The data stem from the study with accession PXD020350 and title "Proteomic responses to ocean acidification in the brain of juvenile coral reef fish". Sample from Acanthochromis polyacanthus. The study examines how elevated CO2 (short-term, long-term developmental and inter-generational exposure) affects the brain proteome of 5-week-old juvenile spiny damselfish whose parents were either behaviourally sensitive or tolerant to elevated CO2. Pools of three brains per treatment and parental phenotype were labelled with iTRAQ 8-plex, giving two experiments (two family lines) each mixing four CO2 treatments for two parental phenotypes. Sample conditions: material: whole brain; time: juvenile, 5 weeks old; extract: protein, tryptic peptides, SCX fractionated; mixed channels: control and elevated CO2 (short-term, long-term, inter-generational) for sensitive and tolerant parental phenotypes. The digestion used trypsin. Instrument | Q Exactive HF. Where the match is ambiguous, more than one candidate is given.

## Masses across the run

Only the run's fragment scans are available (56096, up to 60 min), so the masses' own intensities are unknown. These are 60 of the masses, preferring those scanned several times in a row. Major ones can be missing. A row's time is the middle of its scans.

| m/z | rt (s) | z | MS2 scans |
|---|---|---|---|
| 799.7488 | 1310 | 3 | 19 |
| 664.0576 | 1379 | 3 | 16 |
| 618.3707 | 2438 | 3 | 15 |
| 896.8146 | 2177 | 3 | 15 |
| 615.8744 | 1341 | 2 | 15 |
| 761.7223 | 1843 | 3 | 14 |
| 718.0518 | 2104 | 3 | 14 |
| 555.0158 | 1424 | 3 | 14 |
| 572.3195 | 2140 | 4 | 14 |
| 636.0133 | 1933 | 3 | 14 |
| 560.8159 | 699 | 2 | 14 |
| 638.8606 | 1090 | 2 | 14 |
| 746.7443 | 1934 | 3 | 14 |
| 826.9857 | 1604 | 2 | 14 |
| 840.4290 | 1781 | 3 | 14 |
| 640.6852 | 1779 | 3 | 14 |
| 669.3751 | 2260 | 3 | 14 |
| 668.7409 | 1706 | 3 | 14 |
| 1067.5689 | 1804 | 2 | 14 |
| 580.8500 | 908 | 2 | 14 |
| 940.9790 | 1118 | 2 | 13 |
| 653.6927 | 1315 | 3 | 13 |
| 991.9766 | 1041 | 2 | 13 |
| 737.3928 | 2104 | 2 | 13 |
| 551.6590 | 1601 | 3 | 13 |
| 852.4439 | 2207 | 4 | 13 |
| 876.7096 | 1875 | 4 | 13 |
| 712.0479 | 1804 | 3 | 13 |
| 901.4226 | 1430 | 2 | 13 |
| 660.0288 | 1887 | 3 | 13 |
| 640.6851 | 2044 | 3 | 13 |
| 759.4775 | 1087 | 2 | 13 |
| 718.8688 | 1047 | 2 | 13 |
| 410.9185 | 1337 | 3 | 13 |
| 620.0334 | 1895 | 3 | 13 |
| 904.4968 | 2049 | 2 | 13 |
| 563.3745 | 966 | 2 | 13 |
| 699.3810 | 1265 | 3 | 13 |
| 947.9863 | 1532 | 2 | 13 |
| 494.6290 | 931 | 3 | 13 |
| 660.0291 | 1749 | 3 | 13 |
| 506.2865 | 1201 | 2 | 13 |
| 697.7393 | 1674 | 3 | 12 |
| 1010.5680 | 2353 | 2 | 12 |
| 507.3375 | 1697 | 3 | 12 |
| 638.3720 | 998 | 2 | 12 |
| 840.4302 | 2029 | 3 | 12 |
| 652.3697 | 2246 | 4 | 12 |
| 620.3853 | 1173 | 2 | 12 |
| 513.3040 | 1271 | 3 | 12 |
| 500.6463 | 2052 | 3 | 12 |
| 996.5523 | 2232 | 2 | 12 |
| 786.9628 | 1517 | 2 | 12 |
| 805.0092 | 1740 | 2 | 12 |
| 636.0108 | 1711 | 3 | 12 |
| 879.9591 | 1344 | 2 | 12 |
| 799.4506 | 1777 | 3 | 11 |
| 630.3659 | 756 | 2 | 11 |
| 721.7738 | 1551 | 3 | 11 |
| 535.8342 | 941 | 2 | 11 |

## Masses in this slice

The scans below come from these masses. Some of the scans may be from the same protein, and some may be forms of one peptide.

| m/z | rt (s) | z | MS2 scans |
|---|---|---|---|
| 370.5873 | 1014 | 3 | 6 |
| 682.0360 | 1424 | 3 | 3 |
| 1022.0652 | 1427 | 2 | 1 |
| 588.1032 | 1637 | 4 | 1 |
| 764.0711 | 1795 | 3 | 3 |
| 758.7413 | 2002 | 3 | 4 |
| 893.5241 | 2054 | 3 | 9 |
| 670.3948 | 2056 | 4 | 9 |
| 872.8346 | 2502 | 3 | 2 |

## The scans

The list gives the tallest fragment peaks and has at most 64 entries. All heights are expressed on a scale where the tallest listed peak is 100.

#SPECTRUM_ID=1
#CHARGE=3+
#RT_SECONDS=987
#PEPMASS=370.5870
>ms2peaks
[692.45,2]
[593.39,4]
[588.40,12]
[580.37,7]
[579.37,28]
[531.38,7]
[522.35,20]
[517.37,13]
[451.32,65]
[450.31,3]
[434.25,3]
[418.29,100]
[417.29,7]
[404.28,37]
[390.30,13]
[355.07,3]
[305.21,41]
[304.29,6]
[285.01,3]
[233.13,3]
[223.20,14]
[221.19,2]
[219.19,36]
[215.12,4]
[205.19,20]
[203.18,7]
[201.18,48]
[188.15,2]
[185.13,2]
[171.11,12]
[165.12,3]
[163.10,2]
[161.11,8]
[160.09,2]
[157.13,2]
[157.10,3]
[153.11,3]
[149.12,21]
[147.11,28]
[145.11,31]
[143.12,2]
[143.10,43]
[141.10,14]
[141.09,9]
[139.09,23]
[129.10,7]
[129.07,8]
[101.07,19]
Annotation: no ion series assigned
Call: none found

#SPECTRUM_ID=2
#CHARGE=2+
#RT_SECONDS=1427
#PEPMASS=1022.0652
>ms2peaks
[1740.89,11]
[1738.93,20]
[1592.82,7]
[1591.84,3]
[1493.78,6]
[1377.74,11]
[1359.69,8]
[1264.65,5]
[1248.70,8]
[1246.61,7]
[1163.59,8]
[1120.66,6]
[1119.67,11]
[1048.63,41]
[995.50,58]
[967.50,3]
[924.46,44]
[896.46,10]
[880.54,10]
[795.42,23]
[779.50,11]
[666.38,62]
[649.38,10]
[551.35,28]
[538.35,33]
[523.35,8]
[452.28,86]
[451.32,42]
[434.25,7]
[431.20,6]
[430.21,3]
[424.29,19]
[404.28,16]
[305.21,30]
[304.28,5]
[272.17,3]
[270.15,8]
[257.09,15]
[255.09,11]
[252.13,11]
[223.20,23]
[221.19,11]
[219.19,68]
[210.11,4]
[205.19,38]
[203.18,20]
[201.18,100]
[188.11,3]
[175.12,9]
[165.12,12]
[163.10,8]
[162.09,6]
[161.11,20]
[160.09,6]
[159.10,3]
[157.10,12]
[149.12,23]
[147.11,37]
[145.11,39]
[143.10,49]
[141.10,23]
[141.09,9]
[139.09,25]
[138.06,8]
Annotation:
y1+	451.32
y2+	538.35
y4+	779.50
y5+	880.54
y7+	1048.63
y8+	1119.67
y9+	1248.70
y12+	1591.84
b1+	452.28
b2+	551.35
b3+	666.38
b4+	795.42
b5+	924.46
b6+	995.50
b8+	1163.59
b9+	1264.65
b10+	1377.74
b12+	1592.82
y3-NH3+	649.38
b9-H2O+	1246.61
b10-H2O+	1359.69
a1+	424.29
a2+	523.35
a5+	896.46
a6+	967.50
int PAT-H2O	252.13
int PAT	270.15
tag ion	305.21
Call: [iTRAQ8plex]-FVDEEAPATIQSK[iTRAQ8plex] - secure
Source protein: Dolichyl-diphosphooligosaccharide--protein glycosyltransferase subunit 2 (A0A3Q1FNR6)

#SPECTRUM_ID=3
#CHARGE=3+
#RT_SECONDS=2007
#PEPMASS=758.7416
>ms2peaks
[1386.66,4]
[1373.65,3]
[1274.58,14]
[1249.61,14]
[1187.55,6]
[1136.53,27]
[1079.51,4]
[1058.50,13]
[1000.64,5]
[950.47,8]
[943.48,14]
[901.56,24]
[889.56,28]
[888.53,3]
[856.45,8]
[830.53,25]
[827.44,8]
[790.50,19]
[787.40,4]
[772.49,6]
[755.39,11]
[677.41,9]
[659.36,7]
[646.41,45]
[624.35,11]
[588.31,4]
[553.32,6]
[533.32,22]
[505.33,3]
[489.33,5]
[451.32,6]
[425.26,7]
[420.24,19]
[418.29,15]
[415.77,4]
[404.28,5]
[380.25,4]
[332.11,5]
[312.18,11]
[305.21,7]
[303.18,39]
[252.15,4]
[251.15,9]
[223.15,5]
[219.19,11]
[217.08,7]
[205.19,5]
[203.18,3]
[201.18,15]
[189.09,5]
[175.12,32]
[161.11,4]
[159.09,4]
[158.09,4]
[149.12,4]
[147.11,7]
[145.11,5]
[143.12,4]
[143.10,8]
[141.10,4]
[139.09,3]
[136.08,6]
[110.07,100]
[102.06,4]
Annotation:
y1+	175.12
y2+	312.18
y3+	425.26
y4+	553.32
y5+	624.35
y6+	755.39
y7+	856.45
y8+	943.48
y9+	1058.50
y10+	1187.55
y11+	1274.58
y12+	1373.65
b1+	420.24
b2+	533.32
b3+	646.41
b5+	830.53
b6+	901.56
b7+	1000.64
y1-NH3+	158.09
a2+	505.33
int ST	189.09
int SE	217.08
int IH-CO	223.15
int IH	251.15
int SED	332.11
imm. E	102.06
imm. H	110.07
tag ion	305.21
Call: [iTRAQ8plex]-DILLAAVSEDSTMAQIHR - secure
Source protein: Dolichyl-diphosphooligosaccharide--protein glycosyltransferase subunit 2 (A0A3Q1FNR6)
Further peaks fit a co-eluting peptide: [iTRAQ8plex]-LASTLVHLGEYQAAVDGAR (3+, m/z 759.08): y3+ 303.18, b2+ 489.33, y6+ 588.31, b4+ 677.41, y8+ 787.40, b5+ 790.50, b6+ 889.56, y9+ 950.47, y10+ 1079.51, y11+ 1136.53, y12+ 1249.61

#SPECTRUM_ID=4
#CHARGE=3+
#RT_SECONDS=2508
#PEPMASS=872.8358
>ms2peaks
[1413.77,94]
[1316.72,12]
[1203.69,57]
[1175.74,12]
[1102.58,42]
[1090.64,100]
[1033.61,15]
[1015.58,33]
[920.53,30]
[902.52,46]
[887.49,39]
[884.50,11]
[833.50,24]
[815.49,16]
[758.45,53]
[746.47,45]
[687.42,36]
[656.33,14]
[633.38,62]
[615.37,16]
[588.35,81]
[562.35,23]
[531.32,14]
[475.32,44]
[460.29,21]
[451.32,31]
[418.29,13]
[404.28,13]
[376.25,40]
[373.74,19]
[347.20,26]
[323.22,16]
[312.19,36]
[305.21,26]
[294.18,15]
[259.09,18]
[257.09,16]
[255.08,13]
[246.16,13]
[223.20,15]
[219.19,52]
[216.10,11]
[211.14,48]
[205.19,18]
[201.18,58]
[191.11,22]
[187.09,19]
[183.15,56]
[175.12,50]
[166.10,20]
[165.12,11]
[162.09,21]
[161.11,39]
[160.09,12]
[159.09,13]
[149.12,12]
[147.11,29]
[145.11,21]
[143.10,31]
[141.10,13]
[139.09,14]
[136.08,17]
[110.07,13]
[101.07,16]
Annotation:
y1+	175.12
y2+	246.16
y3+	347.20
y4+	460.29
y5+	531.32
y6+	588.35
y7+	687.42
y8+	758.45
y9+	887.49
y11+	1102.58
y13+	1316.72
y14+	1413.77
b1+	376.25
b2+	475.32
b3+	562.35
b4+	633.38
b5+	746.47
b6+	833.50
b7+	920.53
b8+	1033.61
b9+	1090.64
b4-H2O+	615.37
b6-H2O+	815.49
b7-H2O+	902.52
int LP-CO	183.15
int LP	211.14
int SQ	216.10
int PLT-H2O	294.18
int PLT	312.19
int PLTSQE	656.33
imm. Q	101.07
tag ion	305.21
Call: [iTRAQ8plex]-AVSALSSLGLPLTSQEAVGALTAR - secure
Source protein: Dolichyl-diphosphooligosaccharide--protein glycosyltransferase subunit 2 (A0A3Q1FNR6)

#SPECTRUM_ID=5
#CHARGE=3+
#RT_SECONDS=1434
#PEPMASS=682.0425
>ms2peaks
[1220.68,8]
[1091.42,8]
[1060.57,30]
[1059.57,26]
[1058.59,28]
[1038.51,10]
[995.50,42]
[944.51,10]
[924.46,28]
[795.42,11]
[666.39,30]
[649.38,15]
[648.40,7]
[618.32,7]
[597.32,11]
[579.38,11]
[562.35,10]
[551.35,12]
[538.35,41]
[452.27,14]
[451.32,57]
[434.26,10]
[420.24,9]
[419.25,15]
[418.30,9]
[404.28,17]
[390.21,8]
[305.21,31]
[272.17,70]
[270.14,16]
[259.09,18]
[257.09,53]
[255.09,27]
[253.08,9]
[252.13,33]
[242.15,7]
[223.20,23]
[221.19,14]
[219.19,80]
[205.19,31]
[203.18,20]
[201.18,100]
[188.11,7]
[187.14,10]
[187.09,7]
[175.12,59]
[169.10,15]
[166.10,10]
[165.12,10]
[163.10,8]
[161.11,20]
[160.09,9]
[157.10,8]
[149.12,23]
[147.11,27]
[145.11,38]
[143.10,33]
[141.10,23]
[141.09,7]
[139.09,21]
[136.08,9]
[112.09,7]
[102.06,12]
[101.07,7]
Annotation:
y1+	451.32
y2+	538.35
b2+	551.35
b4+	795.42
b5+	924.46
b6+	995.50
y3-H2O+	648.40
y3-NH3+	649.38
imm. Q	101.07
imm. E	102.06
tag ion	305.21
Call: [iTRAQ8plex]-FVDEEAPATIQSK[iTRAQ8plex] isolated at M+1 - probable
Source protein: Dolichyl-diphosphooligosaccharide--protein glycosyltransferase subunit 2 (A0A3Q1FNR6)

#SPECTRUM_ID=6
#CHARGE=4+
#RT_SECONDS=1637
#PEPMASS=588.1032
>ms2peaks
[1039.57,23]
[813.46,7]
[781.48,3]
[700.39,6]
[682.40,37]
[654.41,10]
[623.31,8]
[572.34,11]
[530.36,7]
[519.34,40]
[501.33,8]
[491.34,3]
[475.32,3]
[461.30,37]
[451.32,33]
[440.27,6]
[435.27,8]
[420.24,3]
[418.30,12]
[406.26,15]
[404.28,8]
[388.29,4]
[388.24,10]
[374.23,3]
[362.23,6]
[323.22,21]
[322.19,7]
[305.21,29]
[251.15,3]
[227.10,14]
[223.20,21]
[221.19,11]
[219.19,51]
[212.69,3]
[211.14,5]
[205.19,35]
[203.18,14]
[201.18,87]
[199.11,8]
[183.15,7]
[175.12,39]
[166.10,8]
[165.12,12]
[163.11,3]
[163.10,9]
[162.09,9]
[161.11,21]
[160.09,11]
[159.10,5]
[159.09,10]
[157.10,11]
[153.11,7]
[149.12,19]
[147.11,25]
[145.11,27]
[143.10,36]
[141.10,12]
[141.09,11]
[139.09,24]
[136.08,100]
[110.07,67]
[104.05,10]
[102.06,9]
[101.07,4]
Annotation:
y1+	175.12
y2+	322.19
y3+	435.27
y4+	572.34
y5+	700.39
y6+	813.46
y8+	1039.57
b1+	406.26
b2+	519.34
b3+	682.40
b4+	781.48
b2-H2O+	501.33
a2+	491.34
a3+	654.41
imm. Q	101.07
imm. E	102.06
imm. H	110.07
imm. Y	136.08
tag ion	305.21
Call: [iTRAQ8plex]-TLYVPK[iTRAQ8plex]PEIQHLFR - secure
Source protein: Dolichyl-diphosphooligosaccharide--protein glycosyltransferase subunit 2 (A0A3Q1FNR6)

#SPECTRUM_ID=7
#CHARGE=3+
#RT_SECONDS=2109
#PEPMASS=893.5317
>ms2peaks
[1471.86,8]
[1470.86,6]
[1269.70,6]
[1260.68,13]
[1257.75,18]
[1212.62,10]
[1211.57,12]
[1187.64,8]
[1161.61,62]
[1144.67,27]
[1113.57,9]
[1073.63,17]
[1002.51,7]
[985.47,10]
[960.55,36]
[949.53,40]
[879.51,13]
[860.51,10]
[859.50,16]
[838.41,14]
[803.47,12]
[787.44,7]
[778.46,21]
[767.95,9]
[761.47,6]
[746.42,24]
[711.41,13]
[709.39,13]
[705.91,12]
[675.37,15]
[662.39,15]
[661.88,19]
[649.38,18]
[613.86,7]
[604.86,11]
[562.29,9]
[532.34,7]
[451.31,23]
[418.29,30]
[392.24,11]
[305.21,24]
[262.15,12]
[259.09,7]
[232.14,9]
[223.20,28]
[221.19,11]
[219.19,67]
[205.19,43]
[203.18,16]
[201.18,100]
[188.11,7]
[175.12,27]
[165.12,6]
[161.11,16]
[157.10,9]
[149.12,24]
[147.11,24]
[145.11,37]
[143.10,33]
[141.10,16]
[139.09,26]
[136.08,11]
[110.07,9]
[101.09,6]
Annotation:
y1+	175.12
y2+	262.15
y5+	562.29
y6+	675.37
y7+	746.42
y8+	859.50
y9+	960.55
y10+	1073.63
y11+	1144.67
y12+	1257.75
y14+	1470.86
b1+	418.29
b2+	532.34
b5++	604.86
b6++	661.88
b7++	711.41
b8++	767.95
b9++	803.47
tag ion	305.21
y14+ iso1	1471.86
Call: [iTRAQ8plex]-INK[iTRAQ8plex]EDNVLAITLALQTASR - probable
Source protein: Dolichyl-diphosphooligosaccharide--protein glycosyltransferase subunit 2 (A0A3Q1FNR6)
Further peaks fit a co-eluting peptide: [iTRAQ8plex]-STSEEFK[iTRAQ8plex]VPDGMVGFIIGR (3+, m/z 893.15): y2+ 232.14, y6+ 662.39, y7+ 761.47, b5+ 838.41, y9+ 949.53, b6+ 985.47, y11+ 1161.61, y12+ 1260.68

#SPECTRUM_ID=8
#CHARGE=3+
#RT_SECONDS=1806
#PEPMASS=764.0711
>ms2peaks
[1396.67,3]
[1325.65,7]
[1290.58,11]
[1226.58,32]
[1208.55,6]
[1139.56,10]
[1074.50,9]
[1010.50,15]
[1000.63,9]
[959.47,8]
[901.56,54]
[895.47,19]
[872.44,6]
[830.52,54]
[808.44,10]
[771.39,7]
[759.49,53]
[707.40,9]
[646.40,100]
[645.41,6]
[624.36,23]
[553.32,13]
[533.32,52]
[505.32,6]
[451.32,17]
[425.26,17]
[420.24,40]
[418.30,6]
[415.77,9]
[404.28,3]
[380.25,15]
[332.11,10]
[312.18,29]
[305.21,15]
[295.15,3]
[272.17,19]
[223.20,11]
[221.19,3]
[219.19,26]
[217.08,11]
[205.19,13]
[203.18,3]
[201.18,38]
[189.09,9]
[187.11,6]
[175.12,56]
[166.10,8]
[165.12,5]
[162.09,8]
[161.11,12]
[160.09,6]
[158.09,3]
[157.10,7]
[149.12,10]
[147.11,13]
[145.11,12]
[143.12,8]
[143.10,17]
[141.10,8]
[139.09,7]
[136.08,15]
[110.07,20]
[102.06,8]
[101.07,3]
Relative to scan 3, the neutral mass is about 15.99 Da heavier. Recurring here: that scan's b5+, b6+, b7+, y1+, y2+, y3+, y4+ and y5+. Shifted by that mass: that scan's y6+ to 771.39, y7+ to 872.44, y8+ to 959.47, y9+ to 1074.50, y11+ to 1290.58.
Annotation:
y1+	175.12
y2+	312.18
y3+	425.26
y4+	553.32
y5+	624.36
y6+	771.39
y7+	872.44
y8+	959.47
y9+	1074.50
y11+	1290.58
b1+	420.24
b2+	533.32
b3+	646.40
b4+	759.49
b5+	830.52
b6+	901.56
b7+	1000.63
y1-NH3+	158.09
y2-NH3+	295.15
y6-CH4SO+	707.40
y7-CH4SO+	808.44
y8-CH4SO+	895.47
y9-CH4SO+	1010.50
y11-CH4SO+	1226.58
y12-CH4SO+	1325.65
y13-CH4SO+	1396.67
a2+	505.32
int VS	187.11
int ST	189.09
int SE	217.08
int SED	332.11
imm. Q	101.07
imm. E	102.06
imm. H	110.07
Call: [iTRAQ8plex]-DILLAAVSEDSTM[Oxidation]AQIHR - secure
Source protein: Dolichyl-diphosphooligosaccharide--protein glycosyltransferase subunit 2 (A0A3Q1FNR6)

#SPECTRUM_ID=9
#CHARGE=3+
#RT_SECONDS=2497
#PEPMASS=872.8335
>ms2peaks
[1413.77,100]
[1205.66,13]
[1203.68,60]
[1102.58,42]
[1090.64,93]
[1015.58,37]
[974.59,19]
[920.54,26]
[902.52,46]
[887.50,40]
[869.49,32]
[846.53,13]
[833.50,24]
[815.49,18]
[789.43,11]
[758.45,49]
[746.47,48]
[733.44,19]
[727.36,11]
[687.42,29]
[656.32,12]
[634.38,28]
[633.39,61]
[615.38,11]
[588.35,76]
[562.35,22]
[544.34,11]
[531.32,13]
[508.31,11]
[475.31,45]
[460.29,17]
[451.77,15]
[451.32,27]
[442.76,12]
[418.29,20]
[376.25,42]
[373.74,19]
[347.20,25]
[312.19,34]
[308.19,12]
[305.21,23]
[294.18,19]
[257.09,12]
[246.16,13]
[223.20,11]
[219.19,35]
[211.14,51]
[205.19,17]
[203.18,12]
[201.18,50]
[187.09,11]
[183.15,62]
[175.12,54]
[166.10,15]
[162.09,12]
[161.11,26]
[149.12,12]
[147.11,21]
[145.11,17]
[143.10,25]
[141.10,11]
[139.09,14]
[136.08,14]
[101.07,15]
The same precursor as scan 4 and at about the same time. Recurring here: that scan's y4+, y5+, y6+, y7+, y8+, y9+, y11+ and y14+.
Annotation:
y1+	175.12
y2+	246.16
y3+	347.20
y4+	460.29
y5+	531.32
y6+	588.35
y7+	687.42
y8+	758.45
y9+	887.50
y11+	1102.58
y14+	1413.77
b1+	376.25
b2+	475.31
b3+	562.35
b4+	633.39
b5+	746.47
b6+	833.50
b7+	920.54
b9+	1090.64
y9-H2O+	869.49
b3-H2O+	544.34
b4-H2O+	615.38
b6-H2O+	815.49
b7-H2O+	902.52
int LP-CO	183.15
int LP	211.14
int PLT-H2O	294.18
int PLT	312.19
int PLTSQE	656.32
imm. Q	101.07
Call: [iTRAQ8plex]-AVSALSSLGLPLTSQEAVGALTAR - secure
Source protein: Dolichyl-diphosphooligosaccharide--protein glycosyltransferase subunit 2 (A0A3Q1FNR6)

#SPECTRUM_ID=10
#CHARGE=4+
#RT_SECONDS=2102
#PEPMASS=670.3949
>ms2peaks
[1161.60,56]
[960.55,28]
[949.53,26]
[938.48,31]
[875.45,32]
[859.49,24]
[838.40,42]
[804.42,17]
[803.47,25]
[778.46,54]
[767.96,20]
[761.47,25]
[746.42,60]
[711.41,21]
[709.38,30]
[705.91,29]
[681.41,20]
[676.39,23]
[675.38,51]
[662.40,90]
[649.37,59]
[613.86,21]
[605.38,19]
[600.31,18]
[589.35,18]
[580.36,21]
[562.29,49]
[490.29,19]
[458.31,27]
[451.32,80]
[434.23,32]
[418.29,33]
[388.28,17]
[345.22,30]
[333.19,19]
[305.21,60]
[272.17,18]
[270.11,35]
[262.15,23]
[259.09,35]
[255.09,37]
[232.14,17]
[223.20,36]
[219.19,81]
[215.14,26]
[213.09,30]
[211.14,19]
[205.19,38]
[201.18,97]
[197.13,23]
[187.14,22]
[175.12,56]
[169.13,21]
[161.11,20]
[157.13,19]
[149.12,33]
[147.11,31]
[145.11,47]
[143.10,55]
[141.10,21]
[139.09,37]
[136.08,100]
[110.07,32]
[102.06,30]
The same neutral mass as scan 7, at another charge and at about the same time. The peaks in common include scan 7's b9++, y1+, y2+, y5+, y6+, y7+, y8+ and y9+.
Annotation:
y1+	175.12
y2+	262.15
y3+	333.19
y4+	434.23
y5+	562.29
y6+	675.38
y7+	746.42
y8+	859.49
y9+	960.55
b1+	418.29
b7++	711.41
b8++	767.96
b9++	803.47
imm. E	102.06
tag ion	305.21
Call: [iTRAQ8plex]-INK[iTRAQ8plex]EDNVLAITLALQTASR - secure
Source protein: Dolichyl-diphosphooligosaccharide--protein glycosyltransferase subunit 2 (A0A3Q1FNR6)

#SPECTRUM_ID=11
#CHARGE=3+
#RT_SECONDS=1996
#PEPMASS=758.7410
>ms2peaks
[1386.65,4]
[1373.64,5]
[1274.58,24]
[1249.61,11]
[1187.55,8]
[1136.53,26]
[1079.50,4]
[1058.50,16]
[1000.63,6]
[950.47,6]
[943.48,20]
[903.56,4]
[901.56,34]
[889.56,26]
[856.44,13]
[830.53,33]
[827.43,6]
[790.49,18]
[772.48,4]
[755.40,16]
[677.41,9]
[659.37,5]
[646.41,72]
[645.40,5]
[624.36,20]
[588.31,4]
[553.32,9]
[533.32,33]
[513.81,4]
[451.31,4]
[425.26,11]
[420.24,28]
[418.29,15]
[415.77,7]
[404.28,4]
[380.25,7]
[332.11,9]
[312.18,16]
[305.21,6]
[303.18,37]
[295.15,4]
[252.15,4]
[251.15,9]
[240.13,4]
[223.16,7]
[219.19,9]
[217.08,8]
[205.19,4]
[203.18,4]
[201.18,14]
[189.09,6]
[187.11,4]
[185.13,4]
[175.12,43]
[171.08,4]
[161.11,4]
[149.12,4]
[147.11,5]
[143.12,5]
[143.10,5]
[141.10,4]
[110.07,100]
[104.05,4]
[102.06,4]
Same precursor as scan 3 and at about the same time. Shared peaks include that scan's y5+, y6+, y7+, y8+, y9+, y10+, y11+ and y12+.
Annotation:
y1+	175.12
y2+	312.18
y3+	425.26
y4+	553.32
y5+	624.36
y6+	755.40
y7+	856.44
y8+	943.48
y9+	1058.50
y10+	1187.55
y11+	1274.58
y12+	1373.64
b1+	420.24
b2+	533.32
b3+	646.41
b5+	830.53
b6+	901.56
b7+	1000.63
y2-NH3+	295.15
int ST-H2O	171.08
int LA	185.13
int VS	187.11
int ST	189.09
int SE	217.08
int IH-CO	223.16
int IH	251.15
int SED	332.11
imm. E	102.06
imm. M	104.05
imm. H	110.07
Call: [iTRAQ8plex]-DILLAAVSEDSTMAQIHR - secure
Source protein: Dolichyl-diphosphooligosaccharide--protein glycosyltransferase subunit 2 (A0A3Q1FNR6)
Further peaks fit a co-eluting peptide: [iTRAQ8plex]-LASTLVHLGEYQAAVDGAR (3+, m/z 759.08): y3+ 303.18, y6+ 588.31, b4+ 677.41, b5+ 790.49, b6+ 889.56, y9+ 950.47, y11+ 1136.53, y12+ 1249.61

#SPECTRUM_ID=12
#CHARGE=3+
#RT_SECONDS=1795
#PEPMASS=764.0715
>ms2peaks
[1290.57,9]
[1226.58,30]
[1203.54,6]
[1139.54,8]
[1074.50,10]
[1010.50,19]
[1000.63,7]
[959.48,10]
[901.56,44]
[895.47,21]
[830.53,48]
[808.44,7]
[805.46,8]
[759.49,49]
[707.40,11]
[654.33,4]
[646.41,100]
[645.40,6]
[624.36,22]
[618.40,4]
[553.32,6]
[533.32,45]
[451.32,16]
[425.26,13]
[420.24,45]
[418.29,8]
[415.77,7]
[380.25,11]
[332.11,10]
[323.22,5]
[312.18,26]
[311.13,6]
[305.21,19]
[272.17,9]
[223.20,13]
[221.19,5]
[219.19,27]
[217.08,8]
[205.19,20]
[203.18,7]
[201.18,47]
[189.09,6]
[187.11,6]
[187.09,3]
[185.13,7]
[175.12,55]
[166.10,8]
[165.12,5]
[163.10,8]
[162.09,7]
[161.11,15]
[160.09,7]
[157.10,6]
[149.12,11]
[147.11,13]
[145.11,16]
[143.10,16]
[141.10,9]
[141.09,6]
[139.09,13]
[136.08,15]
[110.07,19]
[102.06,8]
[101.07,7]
The same precursor as scan 8 and at about the same time. The peaks in common include scan 8's y1+, y2+, y3+, y4+, y5+, y8+, y9+ and y11+.
Annotation:
y1+	175.12
y2+	312.18
y3+	425.26
y4+	553.32
y5+	624.36
y8+	959.48
y9+	1074.50
y10+	1203.54
y11+	1290.57
b1+	420.24
b2+	533.32
b3+	646.41
b4+	759.49
b5+	830.53
b6+	901.56
b7+	1000.63
y6-CH4SO+	707.40
y7-CH4SO+	808.44
y8-CH4SO+	895.47
y9-CH4SO+	1010.50
y10-CH4SO+	1139.54
y11-CH4SO+	1226.58
int LA	185.13
int VS	187.11
int ST	189.09
int SE	217.08
int SED	332.11
imm. Q	101.07
imm. E	102.06
imm. H	110.07
tag ion	305.21
Call: [iTRAQ8plex]-DILLAAVSEDSTM[Oxidation]AQIHR - secure
Source protein: Dolichyl-diphosphooligosaccharide--protein glycosyltransferase subunit 2 (A0A3Q1FNR6)

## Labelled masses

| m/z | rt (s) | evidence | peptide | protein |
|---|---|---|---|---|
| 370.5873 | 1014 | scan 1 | no label | - |
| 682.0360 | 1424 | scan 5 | [iTRAQ8plex]-FVDEEAPATIQSK[iTRAQ8plex] isolated at M+1 | Dolichyl-diphosphooligosaccharide--protein glycosyltransferase subunit 2 (A0A3Q1FNR6) |
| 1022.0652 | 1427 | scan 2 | [iTRAQ8plex]-FVDEEAPATIQSK[iTRAQ8plex] | Dolichyl-diphosphooligosaccharide--protein glycosyltransferase subunit 2 (A0A3Q1FNR6) |
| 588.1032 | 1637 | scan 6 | [iTRAQ8plex]-TLYVPK[iTRAQ8plex]PEIQHLFR | Dolichyl-diphosphooligosaccharide--protein glycosyltransferase subunit 2 (A0A3Q1FNR6) |
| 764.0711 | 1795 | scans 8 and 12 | [iTRAQ8plex]-DILLAAVSEDSTM[Oxidation]AQIHR | Dolichyl-diphosphooligosaccharide--protein glycosyltransferase subunit 2 (A0A3Q1FNR6) |
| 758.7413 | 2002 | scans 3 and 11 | [iTRAQ8plex]-DILLAAVSEDSTMAQIHR | Dolichyl-diphosphooligosaccharide--protein glycosyltransferase subunit 2 (A0A3Q1FNR6) |
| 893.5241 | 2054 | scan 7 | [iTRAQ8plex]-INK[iTRAQ8plex]EDNVLAITLALQTASR | Dolichyl-diphosphooligosaccharide--protein glycosyltransferase subunit 2 (A0A3Q1FNR6) |
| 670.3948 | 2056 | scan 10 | [iTRAQ8plex]-INK[iTRAQ8plex]EDNVLAITLALQTASR | Dolichyl-diphosphooligosaccharide--protein glycosyltransferase subunit 2 (A0A3Q1FNR6) |
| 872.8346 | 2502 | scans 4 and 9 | [iTRAQ8plex]-AVSALSSLGLPLTSQEAVGALTAR | Dolichyl-diphosphooligosaccharide--protein glycosyltransferase subunit 2 (A0A3Q1FNR6) |

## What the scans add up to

- Scans 2, 3, 4, 5, 6, 7, 8, 9, 10, 11 and 12: 5 peptides of Dolichyl-diphosphooligosaccharide--protein glycosyltransferase subunit 2 (A0A3Q1FNR6). These scans cover residues 109-169 and 506-532 of its 645 residues.